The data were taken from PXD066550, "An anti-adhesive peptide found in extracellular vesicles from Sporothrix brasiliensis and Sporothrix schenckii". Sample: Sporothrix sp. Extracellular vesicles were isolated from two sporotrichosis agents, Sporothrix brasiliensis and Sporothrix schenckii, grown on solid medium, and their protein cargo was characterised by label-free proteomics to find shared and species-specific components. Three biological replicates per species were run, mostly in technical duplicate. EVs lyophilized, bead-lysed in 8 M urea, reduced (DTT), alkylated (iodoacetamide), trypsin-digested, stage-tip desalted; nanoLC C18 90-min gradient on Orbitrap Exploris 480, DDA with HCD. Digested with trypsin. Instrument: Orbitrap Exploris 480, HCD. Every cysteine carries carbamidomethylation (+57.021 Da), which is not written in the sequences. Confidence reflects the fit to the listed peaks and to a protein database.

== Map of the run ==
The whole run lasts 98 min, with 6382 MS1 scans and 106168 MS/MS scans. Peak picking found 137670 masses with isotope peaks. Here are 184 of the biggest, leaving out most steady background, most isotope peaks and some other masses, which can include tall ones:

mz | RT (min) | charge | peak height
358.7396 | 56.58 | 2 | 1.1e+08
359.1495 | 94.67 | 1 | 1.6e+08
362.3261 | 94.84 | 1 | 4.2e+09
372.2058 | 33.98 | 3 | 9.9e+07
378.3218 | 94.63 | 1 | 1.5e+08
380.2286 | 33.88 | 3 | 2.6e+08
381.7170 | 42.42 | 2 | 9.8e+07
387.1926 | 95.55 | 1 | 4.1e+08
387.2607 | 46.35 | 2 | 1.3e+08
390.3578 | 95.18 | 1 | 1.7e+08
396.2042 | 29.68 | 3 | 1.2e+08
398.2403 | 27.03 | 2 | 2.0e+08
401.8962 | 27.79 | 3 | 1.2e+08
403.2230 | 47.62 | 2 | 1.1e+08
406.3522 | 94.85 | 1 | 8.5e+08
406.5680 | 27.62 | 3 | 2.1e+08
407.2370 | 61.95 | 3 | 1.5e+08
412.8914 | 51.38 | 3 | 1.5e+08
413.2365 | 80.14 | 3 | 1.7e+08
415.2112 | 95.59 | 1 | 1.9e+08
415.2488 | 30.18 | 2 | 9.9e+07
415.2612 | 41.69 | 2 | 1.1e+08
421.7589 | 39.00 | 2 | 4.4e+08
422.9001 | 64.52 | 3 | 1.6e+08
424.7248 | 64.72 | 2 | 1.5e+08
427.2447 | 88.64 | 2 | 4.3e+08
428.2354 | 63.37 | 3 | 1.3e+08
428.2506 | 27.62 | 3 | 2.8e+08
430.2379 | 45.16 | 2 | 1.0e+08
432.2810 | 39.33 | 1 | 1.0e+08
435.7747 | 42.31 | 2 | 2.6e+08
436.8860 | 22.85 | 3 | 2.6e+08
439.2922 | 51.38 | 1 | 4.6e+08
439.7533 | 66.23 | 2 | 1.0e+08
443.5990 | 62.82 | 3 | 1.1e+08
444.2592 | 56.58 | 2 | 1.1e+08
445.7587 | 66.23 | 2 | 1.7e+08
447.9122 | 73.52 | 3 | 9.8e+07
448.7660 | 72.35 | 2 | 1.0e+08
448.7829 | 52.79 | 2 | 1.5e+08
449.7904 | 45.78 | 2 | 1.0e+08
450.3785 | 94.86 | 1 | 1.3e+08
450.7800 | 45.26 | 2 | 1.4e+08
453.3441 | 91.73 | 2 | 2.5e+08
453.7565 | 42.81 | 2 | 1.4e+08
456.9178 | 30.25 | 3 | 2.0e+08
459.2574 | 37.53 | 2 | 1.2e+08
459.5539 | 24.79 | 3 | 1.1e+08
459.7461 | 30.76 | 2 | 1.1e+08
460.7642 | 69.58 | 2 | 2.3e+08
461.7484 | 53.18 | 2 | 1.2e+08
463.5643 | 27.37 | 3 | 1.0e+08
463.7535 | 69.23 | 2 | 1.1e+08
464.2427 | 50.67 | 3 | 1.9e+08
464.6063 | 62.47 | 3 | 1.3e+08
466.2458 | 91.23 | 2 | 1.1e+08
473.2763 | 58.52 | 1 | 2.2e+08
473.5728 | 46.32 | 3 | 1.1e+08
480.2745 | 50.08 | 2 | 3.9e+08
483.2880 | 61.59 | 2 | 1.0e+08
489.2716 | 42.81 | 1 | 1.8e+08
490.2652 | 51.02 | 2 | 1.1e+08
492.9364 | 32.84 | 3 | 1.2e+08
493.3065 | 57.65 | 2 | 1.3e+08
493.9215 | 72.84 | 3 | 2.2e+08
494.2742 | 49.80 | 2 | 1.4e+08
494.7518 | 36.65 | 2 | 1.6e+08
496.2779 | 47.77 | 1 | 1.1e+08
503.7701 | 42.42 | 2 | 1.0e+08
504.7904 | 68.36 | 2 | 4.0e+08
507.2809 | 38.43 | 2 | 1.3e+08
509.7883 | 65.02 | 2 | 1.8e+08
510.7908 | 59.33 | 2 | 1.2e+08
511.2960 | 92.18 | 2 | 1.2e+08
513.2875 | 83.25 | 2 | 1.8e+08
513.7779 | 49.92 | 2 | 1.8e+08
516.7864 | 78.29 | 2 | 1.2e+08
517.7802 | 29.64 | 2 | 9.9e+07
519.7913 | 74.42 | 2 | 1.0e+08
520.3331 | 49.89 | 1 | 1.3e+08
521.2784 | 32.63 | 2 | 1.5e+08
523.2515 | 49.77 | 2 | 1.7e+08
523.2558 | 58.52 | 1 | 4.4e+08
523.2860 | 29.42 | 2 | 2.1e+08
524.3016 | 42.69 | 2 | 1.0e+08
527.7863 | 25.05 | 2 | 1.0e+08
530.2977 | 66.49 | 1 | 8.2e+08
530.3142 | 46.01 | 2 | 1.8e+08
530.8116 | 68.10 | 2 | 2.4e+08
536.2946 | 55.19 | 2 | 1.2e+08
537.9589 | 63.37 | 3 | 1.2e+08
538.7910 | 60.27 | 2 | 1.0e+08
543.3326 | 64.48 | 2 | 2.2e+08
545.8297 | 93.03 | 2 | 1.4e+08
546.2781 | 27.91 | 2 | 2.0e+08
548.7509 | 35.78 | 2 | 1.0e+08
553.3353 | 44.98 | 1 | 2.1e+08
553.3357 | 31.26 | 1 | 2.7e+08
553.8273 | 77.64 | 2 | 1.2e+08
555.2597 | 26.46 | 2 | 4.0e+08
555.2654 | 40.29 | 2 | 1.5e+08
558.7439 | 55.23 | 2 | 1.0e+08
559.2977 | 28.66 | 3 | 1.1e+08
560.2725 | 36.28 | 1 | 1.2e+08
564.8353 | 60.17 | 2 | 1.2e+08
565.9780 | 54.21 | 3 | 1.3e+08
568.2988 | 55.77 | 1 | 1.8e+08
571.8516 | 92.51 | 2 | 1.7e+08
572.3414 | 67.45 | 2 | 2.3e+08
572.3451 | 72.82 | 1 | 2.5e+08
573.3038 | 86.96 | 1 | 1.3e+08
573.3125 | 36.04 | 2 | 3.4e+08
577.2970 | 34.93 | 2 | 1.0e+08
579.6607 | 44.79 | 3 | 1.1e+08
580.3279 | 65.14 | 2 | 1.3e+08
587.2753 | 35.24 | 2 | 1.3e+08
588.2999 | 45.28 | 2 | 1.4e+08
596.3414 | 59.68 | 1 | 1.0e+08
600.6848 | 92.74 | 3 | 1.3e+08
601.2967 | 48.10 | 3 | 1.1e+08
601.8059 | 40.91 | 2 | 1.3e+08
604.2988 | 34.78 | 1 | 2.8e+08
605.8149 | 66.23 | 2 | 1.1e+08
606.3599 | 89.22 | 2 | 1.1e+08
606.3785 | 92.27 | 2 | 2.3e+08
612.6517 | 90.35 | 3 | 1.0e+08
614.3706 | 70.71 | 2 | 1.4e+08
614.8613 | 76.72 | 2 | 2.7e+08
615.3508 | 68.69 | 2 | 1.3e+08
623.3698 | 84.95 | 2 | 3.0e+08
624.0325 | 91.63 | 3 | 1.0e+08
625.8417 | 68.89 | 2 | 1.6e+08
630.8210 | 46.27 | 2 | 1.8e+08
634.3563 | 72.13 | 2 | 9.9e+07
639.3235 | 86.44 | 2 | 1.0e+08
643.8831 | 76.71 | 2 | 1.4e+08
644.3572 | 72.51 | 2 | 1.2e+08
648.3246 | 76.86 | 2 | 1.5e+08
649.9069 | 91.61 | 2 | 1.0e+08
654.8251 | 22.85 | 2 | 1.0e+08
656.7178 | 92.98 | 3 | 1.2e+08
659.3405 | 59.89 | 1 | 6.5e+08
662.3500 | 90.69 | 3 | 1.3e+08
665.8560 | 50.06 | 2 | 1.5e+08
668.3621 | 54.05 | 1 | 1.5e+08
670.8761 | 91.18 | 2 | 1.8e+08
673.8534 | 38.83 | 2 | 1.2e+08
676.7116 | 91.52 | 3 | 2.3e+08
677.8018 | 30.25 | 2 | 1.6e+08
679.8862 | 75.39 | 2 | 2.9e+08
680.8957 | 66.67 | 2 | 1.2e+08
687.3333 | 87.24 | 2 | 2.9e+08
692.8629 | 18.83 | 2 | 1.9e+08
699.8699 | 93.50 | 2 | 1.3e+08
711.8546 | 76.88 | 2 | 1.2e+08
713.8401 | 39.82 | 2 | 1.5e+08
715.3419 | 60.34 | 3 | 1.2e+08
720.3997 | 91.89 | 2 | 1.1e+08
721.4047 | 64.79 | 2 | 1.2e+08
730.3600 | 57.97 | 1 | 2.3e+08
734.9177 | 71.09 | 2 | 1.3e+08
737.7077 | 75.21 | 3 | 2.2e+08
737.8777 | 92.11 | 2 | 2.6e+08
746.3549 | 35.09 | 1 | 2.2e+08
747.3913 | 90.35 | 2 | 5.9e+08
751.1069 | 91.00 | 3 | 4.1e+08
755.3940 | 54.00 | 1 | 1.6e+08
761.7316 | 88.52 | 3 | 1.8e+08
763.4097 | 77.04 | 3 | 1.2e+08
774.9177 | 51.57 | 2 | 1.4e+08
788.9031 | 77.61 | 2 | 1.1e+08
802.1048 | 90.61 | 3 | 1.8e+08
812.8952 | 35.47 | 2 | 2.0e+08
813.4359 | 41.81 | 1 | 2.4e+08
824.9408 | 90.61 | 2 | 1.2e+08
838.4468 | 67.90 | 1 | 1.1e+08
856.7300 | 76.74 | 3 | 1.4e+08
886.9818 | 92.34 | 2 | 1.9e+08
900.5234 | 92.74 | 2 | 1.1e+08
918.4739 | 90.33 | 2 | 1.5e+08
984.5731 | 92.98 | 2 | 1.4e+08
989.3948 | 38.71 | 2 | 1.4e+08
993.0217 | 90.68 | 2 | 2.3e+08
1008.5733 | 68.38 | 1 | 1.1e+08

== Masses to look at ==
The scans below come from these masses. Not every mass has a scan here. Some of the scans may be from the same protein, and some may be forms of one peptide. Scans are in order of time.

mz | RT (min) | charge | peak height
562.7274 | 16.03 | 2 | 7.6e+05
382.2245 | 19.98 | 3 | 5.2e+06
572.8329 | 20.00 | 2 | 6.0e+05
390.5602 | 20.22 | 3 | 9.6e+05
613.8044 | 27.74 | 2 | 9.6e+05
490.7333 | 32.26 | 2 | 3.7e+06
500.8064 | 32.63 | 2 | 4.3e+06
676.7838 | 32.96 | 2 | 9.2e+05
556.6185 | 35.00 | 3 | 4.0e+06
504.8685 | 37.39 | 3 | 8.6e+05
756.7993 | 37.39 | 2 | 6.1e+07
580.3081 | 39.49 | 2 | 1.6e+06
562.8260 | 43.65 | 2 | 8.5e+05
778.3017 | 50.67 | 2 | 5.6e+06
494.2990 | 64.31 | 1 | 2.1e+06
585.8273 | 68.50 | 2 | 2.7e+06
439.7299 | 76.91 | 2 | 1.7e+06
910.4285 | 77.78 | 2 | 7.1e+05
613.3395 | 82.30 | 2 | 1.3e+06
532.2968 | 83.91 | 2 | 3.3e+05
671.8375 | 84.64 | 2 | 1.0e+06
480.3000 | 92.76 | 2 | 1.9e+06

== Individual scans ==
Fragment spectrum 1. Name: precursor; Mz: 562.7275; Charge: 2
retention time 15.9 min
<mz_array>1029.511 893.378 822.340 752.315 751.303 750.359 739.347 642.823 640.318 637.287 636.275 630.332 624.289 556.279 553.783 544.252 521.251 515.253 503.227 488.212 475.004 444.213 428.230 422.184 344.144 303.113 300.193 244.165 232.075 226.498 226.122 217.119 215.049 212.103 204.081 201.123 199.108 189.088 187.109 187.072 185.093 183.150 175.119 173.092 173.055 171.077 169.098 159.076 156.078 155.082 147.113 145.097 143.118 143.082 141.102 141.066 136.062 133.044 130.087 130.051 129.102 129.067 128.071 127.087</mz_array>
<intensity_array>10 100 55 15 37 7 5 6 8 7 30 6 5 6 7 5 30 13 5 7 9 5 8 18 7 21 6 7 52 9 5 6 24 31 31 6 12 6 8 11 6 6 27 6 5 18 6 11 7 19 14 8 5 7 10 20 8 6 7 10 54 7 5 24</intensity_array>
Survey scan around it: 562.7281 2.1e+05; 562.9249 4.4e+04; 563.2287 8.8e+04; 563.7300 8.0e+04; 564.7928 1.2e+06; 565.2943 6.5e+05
Assignments: {"y1 +R": 175.119, "y3 +SC": 422.184, "y4 +V": 521.251, "y5 +D": 636.275, "y6 +D": 751.303, "y7 +A": 822.340, "y8 +A": 893.378, "b2 +AC": 232.075, "b3 +A": 303.113, "a2": 204.081, "int AA": 143.082, "int AD-CO": 159.076, "int VS-H2O": 169.098, "int AD": 187.072, "int VS": 187.109, "immonium C(cam)": 133.044}
Putative peptide: ACAADDVSCR
How sure: 99%
Next best: n/a
Protein: Uncharacterized protein (SEUCBS140593_006972, A0ABP0C9B9, Sporothrix eucalyptigena)

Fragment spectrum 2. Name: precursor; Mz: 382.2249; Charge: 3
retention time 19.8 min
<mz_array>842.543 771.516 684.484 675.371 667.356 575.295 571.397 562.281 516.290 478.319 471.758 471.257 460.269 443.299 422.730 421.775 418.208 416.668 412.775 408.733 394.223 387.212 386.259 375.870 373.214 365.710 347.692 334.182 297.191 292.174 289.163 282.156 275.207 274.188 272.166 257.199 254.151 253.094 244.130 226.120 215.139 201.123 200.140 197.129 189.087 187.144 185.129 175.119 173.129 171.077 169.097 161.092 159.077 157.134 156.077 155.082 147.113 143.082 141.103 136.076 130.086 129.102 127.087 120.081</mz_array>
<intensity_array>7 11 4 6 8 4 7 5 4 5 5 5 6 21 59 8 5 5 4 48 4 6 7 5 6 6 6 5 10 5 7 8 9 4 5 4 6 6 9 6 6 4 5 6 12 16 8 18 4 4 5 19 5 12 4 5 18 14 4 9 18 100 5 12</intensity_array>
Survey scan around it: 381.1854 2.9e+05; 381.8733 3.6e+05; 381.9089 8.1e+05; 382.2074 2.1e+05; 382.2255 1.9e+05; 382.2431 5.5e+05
Assignments: {"y1 +K": 147.113, "y2 +K": 275.207, "y5 +DGD": 562.281, "y6 +I": 675.371, "y9++ +LDK": 516.290, "y1-H2O": 129.102, "y1-NH3": 130.086, "y2-H2O": 257.199}
Putative peptide: ILDKIDGDKK
How sure: 90%
Next best: n/a
Protein: Cruciform DNA binding protein (CRP1, A0ABP0C382, Sporothrix eucalyptigena)

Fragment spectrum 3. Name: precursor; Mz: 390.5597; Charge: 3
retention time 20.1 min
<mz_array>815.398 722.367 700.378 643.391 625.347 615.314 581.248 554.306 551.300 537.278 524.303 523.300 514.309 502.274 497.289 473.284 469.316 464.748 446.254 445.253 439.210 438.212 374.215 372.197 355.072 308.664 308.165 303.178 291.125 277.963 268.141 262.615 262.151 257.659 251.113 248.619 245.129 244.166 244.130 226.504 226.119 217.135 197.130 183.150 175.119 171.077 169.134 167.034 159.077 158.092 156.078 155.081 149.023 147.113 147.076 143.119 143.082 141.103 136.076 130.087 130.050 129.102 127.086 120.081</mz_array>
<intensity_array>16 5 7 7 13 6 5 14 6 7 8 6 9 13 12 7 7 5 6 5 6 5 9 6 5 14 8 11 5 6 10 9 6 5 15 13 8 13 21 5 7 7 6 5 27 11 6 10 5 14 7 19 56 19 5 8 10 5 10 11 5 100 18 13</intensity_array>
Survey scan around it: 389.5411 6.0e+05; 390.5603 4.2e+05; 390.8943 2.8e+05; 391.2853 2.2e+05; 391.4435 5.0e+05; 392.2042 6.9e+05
Assignments: {"y1 +K": 147.113, "y2 +P": 244.166, "y4 +NR": 514.309, "y4++": 257.659, "y6 +AD": 700.378, "y7 +D": 815.398, "y8++ +I": 464.748, "y1-H2O": 129.102, "y1-NH3": 130.087, "y4-NH3": 497.289, "b3-H2O++": 169.134, "b5-NH3": 524.303}
Putative peptide: LKIDADNRPK
How sure: 99%
Next best: n/a
Protein: PH domain-containing protein (SEUCBS140593_004913, A0ABP0BSW4, Sporothrix eucalyptigena)

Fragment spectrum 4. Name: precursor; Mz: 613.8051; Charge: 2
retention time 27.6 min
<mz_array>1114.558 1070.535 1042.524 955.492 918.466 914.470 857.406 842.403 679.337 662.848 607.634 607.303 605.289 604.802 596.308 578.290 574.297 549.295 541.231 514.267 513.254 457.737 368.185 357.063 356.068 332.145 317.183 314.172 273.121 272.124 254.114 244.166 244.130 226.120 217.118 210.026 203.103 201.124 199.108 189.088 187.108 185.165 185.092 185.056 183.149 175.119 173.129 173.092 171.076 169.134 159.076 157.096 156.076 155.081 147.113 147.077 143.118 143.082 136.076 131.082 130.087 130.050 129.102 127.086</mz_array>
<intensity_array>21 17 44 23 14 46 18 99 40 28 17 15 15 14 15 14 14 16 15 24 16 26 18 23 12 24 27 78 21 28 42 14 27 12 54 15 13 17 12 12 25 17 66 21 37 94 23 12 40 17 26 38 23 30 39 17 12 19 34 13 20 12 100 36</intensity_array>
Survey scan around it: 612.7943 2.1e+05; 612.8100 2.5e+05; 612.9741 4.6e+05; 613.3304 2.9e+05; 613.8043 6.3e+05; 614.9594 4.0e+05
Assignments: {"y1 +R": 175.119, "y5": 578.290, "y6 +T": 679.337, "y7 +Y": 842.403, "y8 +I": 955.492, "y9 +S": 1042.524, "b2 +SP": 185.092, "b3 +S": 272.124, "y9-NH3++": 513.254, "b3-H2O": 254.114, "a2": 157.096, "a3": 244.130, "p-H2O++": 604.802, "p-NH3++": 605.289, "immonium Y": 136.076}
Putative peptide: SPSIYTTNTSR
How sure: 95%
Next best: n/a
Protein: PH domain-containing protein (SEUCBS140593_004913, A0ABP0BSW4, Sporothrix eucalyptigena)

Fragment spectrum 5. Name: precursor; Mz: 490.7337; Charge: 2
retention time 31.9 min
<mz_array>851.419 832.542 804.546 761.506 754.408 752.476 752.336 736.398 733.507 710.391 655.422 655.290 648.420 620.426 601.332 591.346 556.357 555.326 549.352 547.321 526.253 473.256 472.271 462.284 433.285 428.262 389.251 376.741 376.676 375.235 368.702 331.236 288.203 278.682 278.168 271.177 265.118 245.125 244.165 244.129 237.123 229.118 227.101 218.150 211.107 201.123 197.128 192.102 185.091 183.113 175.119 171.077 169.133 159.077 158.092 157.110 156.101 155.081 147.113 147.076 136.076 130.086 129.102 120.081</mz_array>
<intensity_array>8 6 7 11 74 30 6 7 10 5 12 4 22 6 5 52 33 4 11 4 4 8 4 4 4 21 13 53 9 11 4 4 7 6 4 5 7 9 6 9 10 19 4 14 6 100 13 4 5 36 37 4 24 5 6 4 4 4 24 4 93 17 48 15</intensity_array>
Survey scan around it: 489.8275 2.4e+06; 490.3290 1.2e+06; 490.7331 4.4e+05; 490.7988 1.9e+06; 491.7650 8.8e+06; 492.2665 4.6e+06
Assignments: {"y1 +K": 147.113, "y4 +SYE": 526.253, "y5 +E": 655.290, "y6 +P": 752.336, "y6++": 376.676, "b2 +LD": 229.118, "y1-H2O": 129.102, "y1-NH3": 130.086, "b2-H2O": 211.107, "a2": 201.123, "immonium Y": 136.076}
Putative peptide: LDPESYEK
How sure: 95%
Next best: n/a
Protein: Cruciform DNA binding protein (CRP1, A0ABP0C382, Sporothrix eucalyptigena)

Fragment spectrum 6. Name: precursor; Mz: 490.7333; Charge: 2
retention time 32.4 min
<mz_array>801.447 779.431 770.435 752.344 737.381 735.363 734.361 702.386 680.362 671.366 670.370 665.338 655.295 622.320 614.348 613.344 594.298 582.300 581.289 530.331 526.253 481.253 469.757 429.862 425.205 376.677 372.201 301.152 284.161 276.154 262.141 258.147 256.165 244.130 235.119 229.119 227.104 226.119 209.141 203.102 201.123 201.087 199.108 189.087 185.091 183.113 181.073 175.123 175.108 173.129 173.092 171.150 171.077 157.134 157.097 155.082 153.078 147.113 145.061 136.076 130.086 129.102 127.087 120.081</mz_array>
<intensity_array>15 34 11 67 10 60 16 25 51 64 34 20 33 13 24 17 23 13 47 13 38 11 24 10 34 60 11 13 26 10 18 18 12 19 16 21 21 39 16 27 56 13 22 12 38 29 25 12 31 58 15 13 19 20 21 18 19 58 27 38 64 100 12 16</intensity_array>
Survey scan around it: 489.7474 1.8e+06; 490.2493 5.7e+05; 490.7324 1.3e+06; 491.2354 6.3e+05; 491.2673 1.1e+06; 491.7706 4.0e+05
Same precursor as scan 5. Recurring here: that scan's b2, y1, y4, y5, y6 and y6++.
Assignments: {"y1 +K": 147.113, "y2 +E": 276.154, "y4 +SY": 526.253, "y5 +E": 655.295, "y6 +P": 752.344, "y6++": 376.677, "b2 +LD": 229.119, "y1-H2O": 129.102, "y1-NH3": 130.086, "y2-H2O": 258.147, "a2": 201.123, "immonium Y": 136.076}
Putative peptide: LDPESYEK
How sure: 98%
Next best: n/a
Protein: Cruciform DNA binding protein (CRP1, A0ABP0C382, Sporothrix eucalyptigena)

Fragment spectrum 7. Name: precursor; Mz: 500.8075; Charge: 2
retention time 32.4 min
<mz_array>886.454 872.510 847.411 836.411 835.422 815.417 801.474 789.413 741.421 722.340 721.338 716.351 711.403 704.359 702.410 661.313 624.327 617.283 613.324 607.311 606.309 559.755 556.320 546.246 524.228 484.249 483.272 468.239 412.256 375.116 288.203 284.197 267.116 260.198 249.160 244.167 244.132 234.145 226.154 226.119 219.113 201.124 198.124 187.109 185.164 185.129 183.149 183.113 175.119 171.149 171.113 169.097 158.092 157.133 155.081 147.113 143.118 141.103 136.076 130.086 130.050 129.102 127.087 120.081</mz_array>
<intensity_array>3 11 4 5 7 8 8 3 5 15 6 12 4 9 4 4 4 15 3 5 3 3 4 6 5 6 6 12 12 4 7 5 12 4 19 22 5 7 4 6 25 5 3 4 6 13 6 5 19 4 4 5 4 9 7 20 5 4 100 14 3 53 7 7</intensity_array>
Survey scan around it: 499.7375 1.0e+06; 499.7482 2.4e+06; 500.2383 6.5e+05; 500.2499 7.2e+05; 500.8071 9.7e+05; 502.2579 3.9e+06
Assignments: {"y1 +K": 147.113, "y2 +I": 260.198, "y6": 702.410, "y7 +V": 801.474, "y8 +A": 872.510, "b7": 741.421, "y1-H2O": 129.102, "y1-NH3": 130.086, "b2-NH3": 183.113}
Putative peptide: KAVEAELIK
How sure: 60%
Next best: KAVEAELLK (prob. 30%)
These differ only by I and L, which have the same mass.
Protein: Cruciform DNA binding protein (CRP1, A0ABP0C382, Sporothrix eucalyptigena)

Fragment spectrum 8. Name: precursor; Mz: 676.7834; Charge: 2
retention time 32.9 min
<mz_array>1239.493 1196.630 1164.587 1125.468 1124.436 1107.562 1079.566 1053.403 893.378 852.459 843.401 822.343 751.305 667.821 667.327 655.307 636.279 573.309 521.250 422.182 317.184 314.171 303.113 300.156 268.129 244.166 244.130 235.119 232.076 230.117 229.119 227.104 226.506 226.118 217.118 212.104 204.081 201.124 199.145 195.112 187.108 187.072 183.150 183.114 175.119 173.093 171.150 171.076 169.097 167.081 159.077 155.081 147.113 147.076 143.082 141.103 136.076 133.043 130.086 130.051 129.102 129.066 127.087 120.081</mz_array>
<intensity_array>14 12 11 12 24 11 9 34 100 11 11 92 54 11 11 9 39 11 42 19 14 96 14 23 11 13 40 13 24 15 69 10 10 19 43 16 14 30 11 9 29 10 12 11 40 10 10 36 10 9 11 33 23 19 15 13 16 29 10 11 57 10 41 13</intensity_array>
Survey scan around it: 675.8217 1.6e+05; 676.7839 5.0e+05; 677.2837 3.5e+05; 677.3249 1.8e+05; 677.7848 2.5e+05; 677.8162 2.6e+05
Relative to scan 1, this peptide measures about 228.11 Da heavier. The peaks in common include scan 1's y1, y3, y4, y5, y6, y7 and y8.
Assignments: {"y1 +R": 175.119, "y3 +SC": 422.182, "y4 +V": 521.250, "y5 +D": 636.279, "y6 +D": 751.305, "y7 +A": 822.343, "y8 +A": 893.378, "y9 +C": 1053.403, "y10 +A": 1124.436, "b2 +LD": 229.119, "b3 +A": 300.156, "a2": 201.124, "int ACA": 303.113, "immonium C(cam)": 133.043}
Putative peptide: LDACAADDVSCR
How sure: 99%
Next best: n/a
Protein: Uncharacterized protein (SEUCBS140593_006972, A0ABP0C9B9, Sporothrix eucalyptigena)

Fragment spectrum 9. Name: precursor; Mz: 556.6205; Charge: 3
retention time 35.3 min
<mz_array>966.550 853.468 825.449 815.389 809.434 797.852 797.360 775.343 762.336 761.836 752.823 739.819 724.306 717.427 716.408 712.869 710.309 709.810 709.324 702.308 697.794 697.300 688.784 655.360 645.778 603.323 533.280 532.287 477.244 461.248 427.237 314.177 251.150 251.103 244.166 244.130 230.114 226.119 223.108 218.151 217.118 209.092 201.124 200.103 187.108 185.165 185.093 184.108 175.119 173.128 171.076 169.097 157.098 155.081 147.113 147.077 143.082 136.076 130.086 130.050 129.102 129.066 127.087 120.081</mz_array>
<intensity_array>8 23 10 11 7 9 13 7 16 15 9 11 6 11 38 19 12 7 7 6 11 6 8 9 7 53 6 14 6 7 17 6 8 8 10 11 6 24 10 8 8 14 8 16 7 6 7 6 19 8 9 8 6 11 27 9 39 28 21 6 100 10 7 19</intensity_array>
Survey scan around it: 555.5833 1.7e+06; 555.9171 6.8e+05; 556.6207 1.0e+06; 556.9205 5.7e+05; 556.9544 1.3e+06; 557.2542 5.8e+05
Assignments: {"y1 +R": 175.119, "y4 +TQG": 461.248, "y5 +A": 532.287, "y6 +A": 603.323, "y7 +L": 716.408, "y8 +H": 853.468, "y8++": 427.237, "y9 +L": 966.550, "y13++": 655.360, "y14++ +D": 712.869, "b2 +DK": 244.130, "b7": 702.308, "b8 +L": 815.389, "b2-H2O": 226.119, "b3-H2O++": 171.076}
Putative peptide: DKDGNTALHLAATQGR
How sure: 99%
Next best: n/a
Protein: a variant or close relative of PH domain-containing protein (SEUCBS140593_004913, A0ABP0BSW4, Sporothrix eucalyptigena)

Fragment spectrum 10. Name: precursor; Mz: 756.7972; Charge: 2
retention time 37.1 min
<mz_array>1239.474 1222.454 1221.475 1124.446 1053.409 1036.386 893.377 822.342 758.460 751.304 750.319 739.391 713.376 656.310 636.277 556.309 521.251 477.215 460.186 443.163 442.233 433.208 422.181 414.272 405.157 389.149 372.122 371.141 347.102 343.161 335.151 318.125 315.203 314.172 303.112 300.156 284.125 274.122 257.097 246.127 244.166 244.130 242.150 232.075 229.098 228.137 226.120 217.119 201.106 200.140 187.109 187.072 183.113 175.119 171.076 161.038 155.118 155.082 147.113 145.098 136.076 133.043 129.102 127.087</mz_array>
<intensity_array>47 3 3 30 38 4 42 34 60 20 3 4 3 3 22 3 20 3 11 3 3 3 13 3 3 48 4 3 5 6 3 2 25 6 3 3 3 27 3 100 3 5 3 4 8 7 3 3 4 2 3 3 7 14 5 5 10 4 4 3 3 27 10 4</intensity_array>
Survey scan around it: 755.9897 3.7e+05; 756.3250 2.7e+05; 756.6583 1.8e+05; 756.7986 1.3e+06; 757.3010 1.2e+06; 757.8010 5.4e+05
Against scan 8, this peptide measures about 160.03 Da heavier. Shared peaks include scan 8's y3, y4, y5, y6, y7, y8, y9 and y10. Moved by the same mass: that scan's b2 to 389.149 (b3 here), b3 to 460.186 (b4 here).
Assignments: {"y1 +R": 175.119, "y2 +C": 335.151, "y3 +S": 422.181, "y4 +V": 521.251, "y5 +D": 636.277, "y6 +D": 751.304, "y7 +A": 822.342, "y8 +A": 893.377, "y9 +C": 1053.409, "y10 +A": 1124.446, "y11 +D": 1239.474, "b2 +CL": 274.122, "b3 +D": 389.149, "b4 +A": 460.186, "y2-NH3": 318.125, "y3-NH3": 405.157, "y9-NH3": 1036.386, "y11-NH3": 1222.454, "b3-H2O": 371.141, "a1": 133.043, "a2": 246.127, "int DA": 187.072, "int VS": 187.109, "int AC": 232.075, "int LDA": 300.156, "int ACA": 303.112, "int DAC": 347.102}
Putative peptide: CLDACAADDVSCR
How sure: 99%
Next best: n/a
Protein: Uncharacterized protein (SEUCBS140593_006972, A0ABP0C9B9, Sporothrix eucalyptigena)

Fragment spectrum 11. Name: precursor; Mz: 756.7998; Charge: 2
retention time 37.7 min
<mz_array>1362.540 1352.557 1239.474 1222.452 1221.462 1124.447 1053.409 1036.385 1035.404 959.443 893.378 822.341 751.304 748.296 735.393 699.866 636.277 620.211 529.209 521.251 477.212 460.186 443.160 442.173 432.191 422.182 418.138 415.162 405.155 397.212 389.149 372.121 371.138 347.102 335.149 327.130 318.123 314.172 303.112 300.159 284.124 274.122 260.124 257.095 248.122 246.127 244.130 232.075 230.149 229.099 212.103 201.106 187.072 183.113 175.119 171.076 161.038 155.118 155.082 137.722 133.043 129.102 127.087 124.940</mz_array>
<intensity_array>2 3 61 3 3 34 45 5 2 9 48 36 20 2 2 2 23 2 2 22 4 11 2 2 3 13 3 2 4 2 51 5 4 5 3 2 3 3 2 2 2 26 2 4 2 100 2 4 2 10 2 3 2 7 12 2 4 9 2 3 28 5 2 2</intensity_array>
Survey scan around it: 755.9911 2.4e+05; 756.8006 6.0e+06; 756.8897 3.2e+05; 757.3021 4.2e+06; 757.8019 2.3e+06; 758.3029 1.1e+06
The same precursor as scan 10. Shared peaks include scan 10's y4, y5, y6, y7, y8, y9, y10 and y11.
Assignments: {"y1 +R": 175.119, "y2 +C": 335.149, "y3 +S": 422.182, "y4 +V": 521.251, "y5 +D": 636.277, "y6 +D": 751.304, "y7 +A": 822.341, "y8 +A": 893.378, "y9 +C": 1053.409, "y10 +A": 1124.447, "y11 +D": 1239.474, "y12 +L": 1352.557, "b2 +CL": 274.122, "b3 +D": 389.149, "b4 +A": 460.186, "b5 +C": 620.211, "y2-NH3": 318.123, "y3-NH3": 405.155, "y9-H2O": 1035.404, "y9-NH3": 1036.385, "y11-H2O": 1221.462, "y11-NH3": 1222.452, "b3-H2O": 371.138, "b4-H2O": 442.173, "a1": 133.043, "a2": 246.127, "a4": 432.191, "int DA": 187.072, "int AC": 232.075, "int ACA": 303.112, "int DAC": 347.102, "int DACA": 418.138}
Putative peptide: CLDACAADDVSCR
How sure: 99%
Next best: n/a
Protein: Uncharacterized protein (SEUCBS140593_006972, A0ABP0C9B9, Sporothrix eucalyptigena)

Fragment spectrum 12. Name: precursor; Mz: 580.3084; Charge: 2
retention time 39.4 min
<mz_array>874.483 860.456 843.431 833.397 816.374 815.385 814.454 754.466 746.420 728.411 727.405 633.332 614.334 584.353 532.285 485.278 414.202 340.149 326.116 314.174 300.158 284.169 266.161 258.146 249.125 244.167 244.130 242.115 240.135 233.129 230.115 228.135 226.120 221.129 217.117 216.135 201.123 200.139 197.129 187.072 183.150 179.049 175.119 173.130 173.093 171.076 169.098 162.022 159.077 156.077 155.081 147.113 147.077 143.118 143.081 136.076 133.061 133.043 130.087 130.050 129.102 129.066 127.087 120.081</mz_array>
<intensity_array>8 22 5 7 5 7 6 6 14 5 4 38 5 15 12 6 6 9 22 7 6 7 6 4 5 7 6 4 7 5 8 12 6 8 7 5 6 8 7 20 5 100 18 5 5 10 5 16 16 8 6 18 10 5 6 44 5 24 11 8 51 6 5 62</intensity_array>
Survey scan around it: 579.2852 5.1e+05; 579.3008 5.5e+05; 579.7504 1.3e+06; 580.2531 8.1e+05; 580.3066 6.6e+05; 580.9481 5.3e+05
Assignments: {"y1 +R": 175.119, "y5": 532.285, "y6 +T": 633.332, "y7 +I": 746.420, "y8 +N": 860.456, "b2 +DA": 187.072, "b3 +L": 300.158, "b4 +N": 414.202, "y7-H2O": 728.411, "y8-NH3": 843.431, "a2": 159.077}
Putative peptide: DALNITAQSAR
How sure: 99%
Next best: n/a
Protein: PH domain-containing protein (SEUCBS140593_004913, A0ABP0BSW4, Sporothrix eucalyptigena)

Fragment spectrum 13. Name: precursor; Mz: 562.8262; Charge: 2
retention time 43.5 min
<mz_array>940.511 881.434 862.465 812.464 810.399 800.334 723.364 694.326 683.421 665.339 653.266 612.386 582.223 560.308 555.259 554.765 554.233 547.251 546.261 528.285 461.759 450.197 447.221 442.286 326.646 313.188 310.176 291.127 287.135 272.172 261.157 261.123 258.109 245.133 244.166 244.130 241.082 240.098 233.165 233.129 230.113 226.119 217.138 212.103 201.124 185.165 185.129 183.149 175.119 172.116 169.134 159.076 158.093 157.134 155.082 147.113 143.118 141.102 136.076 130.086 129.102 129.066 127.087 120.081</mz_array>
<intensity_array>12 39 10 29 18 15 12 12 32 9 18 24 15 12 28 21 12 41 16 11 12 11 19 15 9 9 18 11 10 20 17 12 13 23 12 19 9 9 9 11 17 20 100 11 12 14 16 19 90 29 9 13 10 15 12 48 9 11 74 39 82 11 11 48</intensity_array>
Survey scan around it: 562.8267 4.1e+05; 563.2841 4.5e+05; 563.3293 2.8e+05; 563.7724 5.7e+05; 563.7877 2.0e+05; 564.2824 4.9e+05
Assignments: {"y1 +R": 175.119, "y2 +P": 272.172, "y6": 612.386, "y7 +A": 683.421, "y8 +E": 812.464, "b2 +LA": 185.129, "b3 +Q": 313.188, "y1-NH3": 158.093, "y9-H2O++": 461.759, "a2": 157.134, "int EAG-H2O": 240.098, "int EAG": 258.109}
Putative peptide: LAQEAGIAVPR
How sure: 99%
Next best: n/a
Protein: 2-dehydropantoate 2-reductase (SEUCBS140593_006284, A0ABP0C3M6, Sporothrix eucalyptigena)

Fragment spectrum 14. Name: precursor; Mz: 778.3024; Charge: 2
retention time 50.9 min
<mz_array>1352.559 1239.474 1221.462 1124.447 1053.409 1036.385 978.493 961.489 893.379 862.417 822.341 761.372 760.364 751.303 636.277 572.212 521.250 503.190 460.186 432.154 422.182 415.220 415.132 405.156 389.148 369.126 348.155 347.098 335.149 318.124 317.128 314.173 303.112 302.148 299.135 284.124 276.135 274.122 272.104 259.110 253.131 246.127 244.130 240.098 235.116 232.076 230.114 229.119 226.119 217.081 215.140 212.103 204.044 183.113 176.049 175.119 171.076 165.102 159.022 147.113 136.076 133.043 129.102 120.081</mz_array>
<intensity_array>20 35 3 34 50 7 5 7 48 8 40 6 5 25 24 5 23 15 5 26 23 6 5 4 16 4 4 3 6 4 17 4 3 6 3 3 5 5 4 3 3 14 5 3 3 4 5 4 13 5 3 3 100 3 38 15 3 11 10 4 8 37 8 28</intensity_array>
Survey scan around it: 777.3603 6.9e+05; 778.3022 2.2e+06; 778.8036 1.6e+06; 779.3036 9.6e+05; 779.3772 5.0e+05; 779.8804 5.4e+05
Relative to scan 11, the neutral mass is about 43.01 Da heavier. Shared peaks include scan 11's y5, y6, y7, y8, y9, y10, y11 and y12. Moved by the same mass: that scan's b2 to 317.128, b3 to 432.154, b4 to 503.190.
Assignments: {"y1 +R": 175.119, "y2 +C": 335.149, "y3 +S": 422.182, "y4 +V": 521.250, "y5 +D": 636.277, "y6 +D": 751.303, "y7 +A": 822.341, "y8 +A": 893.379, "y9 +C": 1053.409, "y10 +A": 1124.447, "y11 +D": 1239.474, "y12 +L": 1352.559, "b1 +(carb)-C": 204.044, "b2 +L": 317.128, "b3 +D": 432.154, "b4 +A": 503.190, "b11": 1221.462, "y2-NH3": 318.124, "y3-NH3": 405.156, "y9-NH3": 1036.385, "a1": 176.049, "int LD": 229.119, "int AC": 232.076, "int ACA": 303.112, "int LDAC": 460.186, "immonium C(cam)": 133.043}
Putative peptide: (carb)-CLDACAADDVSCR
How sure: 90%
Next best: n/a
Protein: Uncharacterized protein (SEUCBS140593_006972, A0ABP0C9B9, Sporothrix eucalyptigena)

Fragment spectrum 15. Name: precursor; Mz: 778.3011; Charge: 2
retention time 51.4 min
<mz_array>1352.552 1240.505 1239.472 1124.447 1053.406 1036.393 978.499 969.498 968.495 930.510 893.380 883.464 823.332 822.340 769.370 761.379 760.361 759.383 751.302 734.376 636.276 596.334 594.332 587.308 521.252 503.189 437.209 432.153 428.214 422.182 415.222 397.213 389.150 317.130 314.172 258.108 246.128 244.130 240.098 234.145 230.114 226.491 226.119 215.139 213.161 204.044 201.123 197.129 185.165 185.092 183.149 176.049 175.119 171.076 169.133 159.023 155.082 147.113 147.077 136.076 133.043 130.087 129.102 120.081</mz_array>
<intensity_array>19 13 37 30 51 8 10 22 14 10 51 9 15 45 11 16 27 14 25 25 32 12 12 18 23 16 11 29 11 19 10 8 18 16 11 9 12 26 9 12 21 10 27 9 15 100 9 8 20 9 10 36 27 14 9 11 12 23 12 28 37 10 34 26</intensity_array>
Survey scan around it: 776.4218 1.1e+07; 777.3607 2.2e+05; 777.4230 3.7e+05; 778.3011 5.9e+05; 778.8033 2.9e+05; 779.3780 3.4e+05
Same precursor as scan 14. Recurring here: that scan's y5, y6, y7, y8, y9, y10, y11 and y12.
Assignments: {"y1 +R": 175.119, "y3 +SC": 422.182, "y4 +V": 521.252, "y5 +D": 636.276, "y6 +D": 751.302, "y7 +A": 822.340, "y8 +A": 893.380, "y9 +C": 1053.406, "y10 +A": 1124.447, "y11 +D": 1239.472, "y12 +L": 1352.552, "b1 +(carb)-C": 204.044, "b2 +L": 317.130, "b3 +D": 432.153, "b4 +A": 503.189, "y9-NH3": 1036.393, "a1": 176.049, "int AAD": 258.108, "immonium C(cam)": 133.043}
Putative peptide: (carb)-CLDACAADDVSCR
How sure: 90%
Next best: n/a
Protein: Uncharacterized protein (SEUCBS140593_006972, A0ABP0C9B9, Sporothrix eucalyptigena)

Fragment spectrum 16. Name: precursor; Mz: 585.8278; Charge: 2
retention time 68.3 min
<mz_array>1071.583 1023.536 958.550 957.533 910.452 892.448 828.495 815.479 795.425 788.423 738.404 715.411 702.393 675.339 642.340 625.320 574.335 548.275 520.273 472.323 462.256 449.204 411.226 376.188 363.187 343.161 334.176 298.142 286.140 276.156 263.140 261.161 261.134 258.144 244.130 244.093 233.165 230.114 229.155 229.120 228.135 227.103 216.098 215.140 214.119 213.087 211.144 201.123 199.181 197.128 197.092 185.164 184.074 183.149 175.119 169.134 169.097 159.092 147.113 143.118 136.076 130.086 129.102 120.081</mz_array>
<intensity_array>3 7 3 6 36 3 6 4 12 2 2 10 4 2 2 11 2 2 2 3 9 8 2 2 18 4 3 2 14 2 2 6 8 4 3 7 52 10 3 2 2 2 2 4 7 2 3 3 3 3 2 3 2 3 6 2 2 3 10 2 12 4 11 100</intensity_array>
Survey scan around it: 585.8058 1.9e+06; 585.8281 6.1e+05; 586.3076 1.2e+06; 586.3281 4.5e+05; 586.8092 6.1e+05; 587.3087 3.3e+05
Assignments: {"y1 +R": 175.119, "y4 +LIA": 472.323, "y6 +QD": 715.411, "y7 +I": 828.495, "y8 +E": 957.533, "y9 +N": 1071.583, "b2 +VN": 214.119, "b3 +E": 343.161, "b2-NH3": 197.092}
Putative peptide: VNEIQDLIAR
How sure: 90%
Next best: n/a
Protein: PH domain-containing protein (SEUCBS140593_004913, A0ABP0BSW4, Sporothrix eucalyptigena)

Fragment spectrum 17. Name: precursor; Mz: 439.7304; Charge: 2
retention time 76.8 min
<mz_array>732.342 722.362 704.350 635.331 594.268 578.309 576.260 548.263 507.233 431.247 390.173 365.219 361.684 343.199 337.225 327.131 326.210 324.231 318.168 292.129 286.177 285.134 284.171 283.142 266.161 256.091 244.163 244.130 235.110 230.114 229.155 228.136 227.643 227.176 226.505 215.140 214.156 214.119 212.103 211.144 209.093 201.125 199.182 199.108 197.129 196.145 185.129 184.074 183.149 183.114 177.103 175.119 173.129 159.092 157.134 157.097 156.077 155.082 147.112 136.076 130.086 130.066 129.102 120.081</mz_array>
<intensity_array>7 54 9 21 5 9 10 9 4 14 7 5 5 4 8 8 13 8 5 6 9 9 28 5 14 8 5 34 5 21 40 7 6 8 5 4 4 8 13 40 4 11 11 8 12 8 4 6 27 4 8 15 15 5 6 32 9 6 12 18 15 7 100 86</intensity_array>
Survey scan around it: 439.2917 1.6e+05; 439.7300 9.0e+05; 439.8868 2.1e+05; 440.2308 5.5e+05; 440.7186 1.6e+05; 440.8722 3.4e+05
Assignments: {"y1 +K": 147.112, "y2 +H": 284.171, "y4 +FF": 578.309, "y5 +G": 635.331, "y5++": 318.168, "y6 +S": 722.362, "y6++": 361.684, "b1 +(carb)-I": 157.097, "b2 +S": 244.130, "b6": 732.342, "y1-NH3": 130.086, "y2-H2O": 266.161, "y6-H2O": 704.350, "b3-H2O": 283.142, "a1": 129.102, "int FH": 285.134, "int SGF": 292.129, "immonium F": 120.081}
Putative peptide: (carb)-ISGFFHK
How sure: 85%
Next best: n/a
Protein: Cruciform DNA binding protein (CRP1, A0ABP0C382, Sporothrix eucalyptigena)

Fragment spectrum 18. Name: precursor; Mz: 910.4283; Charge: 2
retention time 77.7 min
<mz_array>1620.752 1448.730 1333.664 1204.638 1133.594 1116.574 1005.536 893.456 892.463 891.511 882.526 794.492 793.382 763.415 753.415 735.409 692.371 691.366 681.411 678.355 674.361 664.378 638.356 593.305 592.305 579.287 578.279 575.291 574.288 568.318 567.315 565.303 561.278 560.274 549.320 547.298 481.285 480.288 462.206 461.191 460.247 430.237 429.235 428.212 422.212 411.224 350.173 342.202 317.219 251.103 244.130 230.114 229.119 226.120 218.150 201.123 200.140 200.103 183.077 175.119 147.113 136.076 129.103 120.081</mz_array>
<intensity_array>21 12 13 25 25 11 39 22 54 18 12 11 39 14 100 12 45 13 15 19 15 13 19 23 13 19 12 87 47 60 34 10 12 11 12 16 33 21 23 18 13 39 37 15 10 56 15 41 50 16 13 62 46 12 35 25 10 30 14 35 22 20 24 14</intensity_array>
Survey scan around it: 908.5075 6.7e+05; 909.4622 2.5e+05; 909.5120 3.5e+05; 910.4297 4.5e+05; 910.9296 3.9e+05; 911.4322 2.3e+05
Assignments: {"y1 +R": 175.119, "y4 +NFL": 549.320, "y5 +E": 678.355, "y6 +D": 793.382, "y7 +V": 892.463, "y8 +L": 1005.536, "y9 +Q": 1133.594, "y10 +A": 1204.638, "y11 +E": 1333.664, "y12 +D": 1448.730, "y14 +GD": 1620.752, "b2 +AQ": 200.103, "y9-NH3": 1116.574, "b2-NH3": 183.077, "immonium F": 120.081}
Putative peptide: AQGDDEAQLVDENFLR
How sure: 99%
Next best: n/a
Protein: lysine--tRNA ligase (KRS1, A0ABP0BTV8, Sporothrix eucalyptigena)

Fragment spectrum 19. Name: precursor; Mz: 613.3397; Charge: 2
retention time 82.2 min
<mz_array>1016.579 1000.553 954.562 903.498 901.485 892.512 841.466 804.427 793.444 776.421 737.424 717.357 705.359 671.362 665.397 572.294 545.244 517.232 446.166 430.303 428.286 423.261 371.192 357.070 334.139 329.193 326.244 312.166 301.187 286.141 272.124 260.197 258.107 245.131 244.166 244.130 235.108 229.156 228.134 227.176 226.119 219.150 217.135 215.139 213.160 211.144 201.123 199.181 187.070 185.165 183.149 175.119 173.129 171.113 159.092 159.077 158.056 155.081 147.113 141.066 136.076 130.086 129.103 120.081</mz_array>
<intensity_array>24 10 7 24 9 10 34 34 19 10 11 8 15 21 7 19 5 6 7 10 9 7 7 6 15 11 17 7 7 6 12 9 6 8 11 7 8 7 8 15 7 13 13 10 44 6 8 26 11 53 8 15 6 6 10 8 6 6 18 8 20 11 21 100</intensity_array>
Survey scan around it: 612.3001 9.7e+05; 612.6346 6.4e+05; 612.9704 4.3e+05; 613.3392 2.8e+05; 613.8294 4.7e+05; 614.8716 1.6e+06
Assignments: {"y1 +R": 175.119, "y3 +PG": 329.193, "y5 +GW": 572.294, "y6 +V": 671.362, "y8 +GI": 841.466, "b3 +GDI": 286.141, "y3-NH3": 312.166, "immonium W": 159.092}
Putative peptide: GDIVGIVGWPGR
How sure: 50%
Next best: GDVIGIVGWPGR (prob. 40%)
Different peptides fit this precursor.

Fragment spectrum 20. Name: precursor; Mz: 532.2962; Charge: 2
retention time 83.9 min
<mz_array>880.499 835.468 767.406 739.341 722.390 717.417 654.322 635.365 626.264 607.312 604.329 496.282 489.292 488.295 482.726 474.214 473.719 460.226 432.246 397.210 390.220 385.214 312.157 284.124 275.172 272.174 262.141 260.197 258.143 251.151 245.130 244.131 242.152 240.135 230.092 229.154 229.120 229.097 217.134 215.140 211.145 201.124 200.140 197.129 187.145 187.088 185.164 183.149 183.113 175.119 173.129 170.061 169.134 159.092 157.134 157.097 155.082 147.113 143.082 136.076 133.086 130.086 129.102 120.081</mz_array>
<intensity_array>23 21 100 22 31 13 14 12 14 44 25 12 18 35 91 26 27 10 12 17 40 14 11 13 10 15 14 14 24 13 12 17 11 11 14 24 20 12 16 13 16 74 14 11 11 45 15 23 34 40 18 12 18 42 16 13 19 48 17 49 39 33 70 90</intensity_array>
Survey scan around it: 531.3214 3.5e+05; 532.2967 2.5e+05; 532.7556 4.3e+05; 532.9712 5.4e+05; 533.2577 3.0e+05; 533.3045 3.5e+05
Assignments: {"y1 +K": 147.113, "y2 +L": 260.197, "y4 +PM": 488.295, "y5 +F": 635.365, "y6 +S": 722.390, "y7 +I": 835.468, "b2 +EV": 229.120, "y1-H2O": 129.102, "y1-NH3": 130.086, "a2": 201.124, "immonium F": 120.081}
Putative peptide: EVISFPMLK
How sure: 99%
Next best: n/a
Protein: lysine--tRNA ligase (KRS1, A0ABP0BTV8, Sporothrix eucalyptigena)

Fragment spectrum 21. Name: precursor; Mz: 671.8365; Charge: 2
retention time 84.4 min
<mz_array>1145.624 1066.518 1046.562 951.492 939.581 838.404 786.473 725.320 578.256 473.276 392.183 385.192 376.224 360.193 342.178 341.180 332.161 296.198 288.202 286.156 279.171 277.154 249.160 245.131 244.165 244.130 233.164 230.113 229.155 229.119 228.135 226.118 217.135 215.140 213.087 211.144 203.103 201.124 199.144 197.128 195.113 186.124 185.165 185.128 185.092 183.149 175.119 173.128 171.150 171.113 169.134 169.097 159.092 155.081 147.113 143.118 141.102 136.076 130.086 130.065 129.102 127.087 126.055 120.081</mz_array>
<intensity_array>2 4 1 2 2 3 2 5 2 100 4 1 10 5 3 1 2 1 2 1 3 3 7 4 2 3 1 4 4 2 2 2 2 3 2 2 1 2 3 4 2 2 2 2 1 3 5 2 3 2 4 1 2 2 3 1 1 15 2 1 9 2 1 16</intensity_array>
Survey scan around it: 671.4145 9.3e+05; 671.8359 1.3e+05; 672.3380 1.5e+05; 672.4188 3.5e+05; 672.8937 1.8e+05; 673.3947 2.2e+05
Assignments: {"y1 +R": 175.119, "y5": 578.256, "y6 +F": 725.320, "y7 +L": 838.404, "y8 +L": 951.492, "y9 +D": 1066.518, "b2 +YL": 277.154, "b3 +D": 392.183, "y3-NH3": 332.161, "a2": 249.160, "immonium F": 120.081, "immonium Y": 136.076}
Putative peptide: YLDLLFNDSSR
How sure: 99%
Next best: n/a
Protein: lysine--tRNA ligase (KRS1, A0ABP0BTV8, Sporothrix eucalyptigena)

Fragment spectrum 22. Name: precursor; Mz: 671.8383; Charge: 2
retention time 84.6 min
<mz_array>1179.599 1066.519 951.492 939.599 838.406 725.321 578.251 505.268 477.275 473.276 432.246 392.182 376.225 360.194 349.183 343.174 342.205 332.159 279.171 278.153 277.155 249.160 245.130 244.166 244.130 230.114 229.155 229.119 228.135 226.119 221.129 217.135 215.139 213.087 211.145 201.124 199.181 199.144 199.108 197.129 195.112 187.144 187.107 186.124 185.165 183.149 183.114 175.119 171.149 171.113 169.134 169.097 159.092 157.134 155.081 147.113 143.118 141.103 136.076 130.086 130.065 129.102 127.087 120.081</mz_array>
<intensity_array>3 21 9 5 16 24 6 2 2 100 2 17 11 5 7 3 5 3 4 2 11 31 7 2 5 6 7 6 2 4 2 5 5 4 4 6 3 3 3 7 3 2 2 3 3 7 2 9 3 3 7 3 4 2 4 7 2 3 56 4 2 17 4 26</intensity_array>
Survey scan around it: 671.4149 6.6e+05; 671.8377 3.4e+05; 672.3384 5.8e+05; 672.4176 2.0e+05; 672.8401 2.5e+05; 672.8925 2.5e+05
The same precursor as scan 21 and at about the same time. Shared peaks include scan 21's b2, b3, y1, y5, y6, y7, y8 and y9.
Assignments: {"y1 +R": 175.119, "y3 +SS": 349.183, "y5 +ND": 578.251, "y6 +F": 725.321, "y7 +L": 838.406, "y8 +L": 951.492, "y9 +D": 1066.519, "y10 +L": 1179.599, "b2 +YL": 277.155, "b3 +D": 392.182, "b4 +L": 505.268, "y3-NH3": 332.159, "a2": 249.160, "int LD-CO": 201.124, "int LD": 229.119, "int LDL": 342.205, "immonium F": 120.081, "immonium Y": 136.076}
Putative peptide: YLDLLFNDSSR
How sure: 99%
Next best: n/a
Protein: lysine--tRNA ligase (KRS1, A0ABP0BTV8, Sporothrix eucalyptigena)

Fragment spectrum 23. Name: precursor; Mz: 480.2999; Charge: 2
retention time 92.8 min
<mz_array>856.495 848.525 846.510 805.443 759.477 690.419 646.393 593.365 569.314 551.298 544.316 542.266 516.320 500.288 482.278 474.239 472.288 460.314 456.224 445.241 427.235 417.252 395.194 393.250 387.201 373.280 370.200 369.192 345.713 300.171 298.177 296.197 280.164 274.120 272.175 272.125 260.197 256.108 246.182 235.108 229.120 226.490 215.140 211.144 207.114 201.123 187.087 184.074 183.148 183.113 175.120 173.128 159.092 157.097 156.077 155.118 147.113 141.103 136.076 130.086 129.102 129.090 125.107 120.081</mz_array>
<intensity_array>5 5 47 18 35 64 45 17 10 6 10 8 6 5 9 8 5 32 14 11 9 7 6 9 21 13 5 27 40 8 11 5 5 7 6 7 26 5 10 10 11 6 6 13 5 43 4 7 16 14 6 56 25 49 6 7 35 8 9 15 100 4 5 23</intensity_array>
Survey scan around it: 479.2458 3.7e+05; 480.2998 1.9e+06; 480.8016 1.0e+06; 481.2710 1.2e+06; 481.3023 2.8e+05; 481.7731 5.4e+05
Assignments: {"y1 +K": 147.113, "y2 +L": 260.197, "y3 +I": 373.280, "y4 +S": 460.314, "y5 +W": 646.393, "y6 +L": 759.477, "y7 +S": 846.510, "b2 +LS": 201.123, "b4 +LW": 500.288, "y1-H2O": 129.102, "y1-NH3": 130.086, "b2-H2O": 183.113, "b3-H2O": 296.197, "b4-H2O": 482.278, "b5-H2O": 569.314, "a2": 173.128, "int SLW-H2O": 369.192, "int SLW": 387.201, "immonium W": 159.092}
Putative peptide: LSLWSILK
How sure: 99%
Next best: n/a
Protein: PH domain-containing protein (SEUCBS140593_004913, A0ABP0BSW4, Sporothrix eucalyptigena)

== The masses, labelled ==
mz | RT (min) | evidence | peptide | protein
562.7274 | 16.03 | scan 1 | ACAADDVSCR | Uncharacterized protein (A0ABP0C9B9)
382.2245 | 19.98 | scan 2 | ILDKIDGDKK | CRP1
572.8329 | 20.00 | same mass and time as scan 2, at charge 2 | ILDKIDGDKK | CRP1
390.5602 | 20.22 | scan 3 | LKIDADNRPK | PH domain-containing protein (A0ABP0BSW4)
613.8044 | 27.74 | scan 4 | SPSIYTTNTSR | PH domain-containing protein (A0ABP0BSW4)
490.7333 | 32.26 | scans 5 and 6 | LDPESYEK | CRP1
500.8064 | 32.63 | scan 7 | KAVEAELIK (I or L uncertain) | CRP1
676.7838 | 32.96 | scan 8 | LDACAADDVSCR | Uncharacterized protein (A0ABP0C9B9)
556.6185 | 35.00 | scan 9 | DKDGNTALHLAATQGR | a variant or close relative of PH domain-containing protein (A0ABP0BSW4)
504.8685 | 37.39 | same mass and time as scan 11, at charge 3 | CLDACAADDVSCR | Uncharacterized protein (A0ABP0C9B9)
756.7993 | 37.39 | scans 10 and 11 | CLDACAADDVSCR | Uncharacterized protein (A0ABP0C9B9)
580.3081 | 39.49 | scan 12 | DALNITAQSAR | PH domain-containing protein (A0ABP0BSW4)
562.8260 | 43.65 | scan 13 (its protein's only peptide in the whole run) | LAQEAGIAVPR | 2-dehydropantoate 2-reductase (A0ABP0C3M6) (rests on one peptide)
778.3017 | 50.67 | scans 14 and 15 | (carb)-CLDACAADDVSCR | Uncharacterized protein (A0ABP0C9B9)
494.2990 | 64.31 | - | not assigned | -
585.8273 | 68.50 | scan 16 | VNEIQDLIAR | PH domain-containing protein (A0ABP0BSW4)
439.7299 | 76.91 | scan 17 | (carb)-ISGFFHK | CRP1
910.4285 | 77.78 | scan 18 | AQGDDEAQLVDENFLR | KRS1
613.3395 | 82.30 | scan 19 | GDIVGIVGWPGR (only a guess) | -
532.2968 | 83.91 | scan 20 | EVISFPMLK | KRS1
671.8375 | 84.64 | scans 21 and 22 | YLDLLFNDSSR | KRS1
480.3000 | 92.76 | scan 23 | LSLWSILK | PH domain-containing protein (A0ABP0BSW4)

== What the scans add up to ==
- Scans 1, 8, 10, 11, 14 and 15: 3 peptides of Uncharacterized protein (SEUCBS140593_006972, A0ABP0C9B9, Sporothrix eucalyptigena). These scans cover residues 47-59 of its 195 residues.
- Scans 2, 5, 6, 7 and 17: 4 peptides of Cruciform DNA binding protein (CRP1, A0ABP0C382, Sporothrix eucalyptigena). These scans cover residues 342-349, 583-591 and 690-706 of its 707 residues.
- Scans 3, 4, 9, 12, 16 and 23: 6 peptides of PH domain-containing protein (SEUCBS140593_004913, A0ABP0BSW4, Sporothrix eucalyptigena) or of its close relatives.
- Scans 18, 20, 21 and 22: 3 peptides of lysine--tRNA ligase (KRS1, A0ABP0BTV8, Sporothrix eucalyptigena). These scans cover residues 253-263, 540-555 and 586-594 of its 622 residues.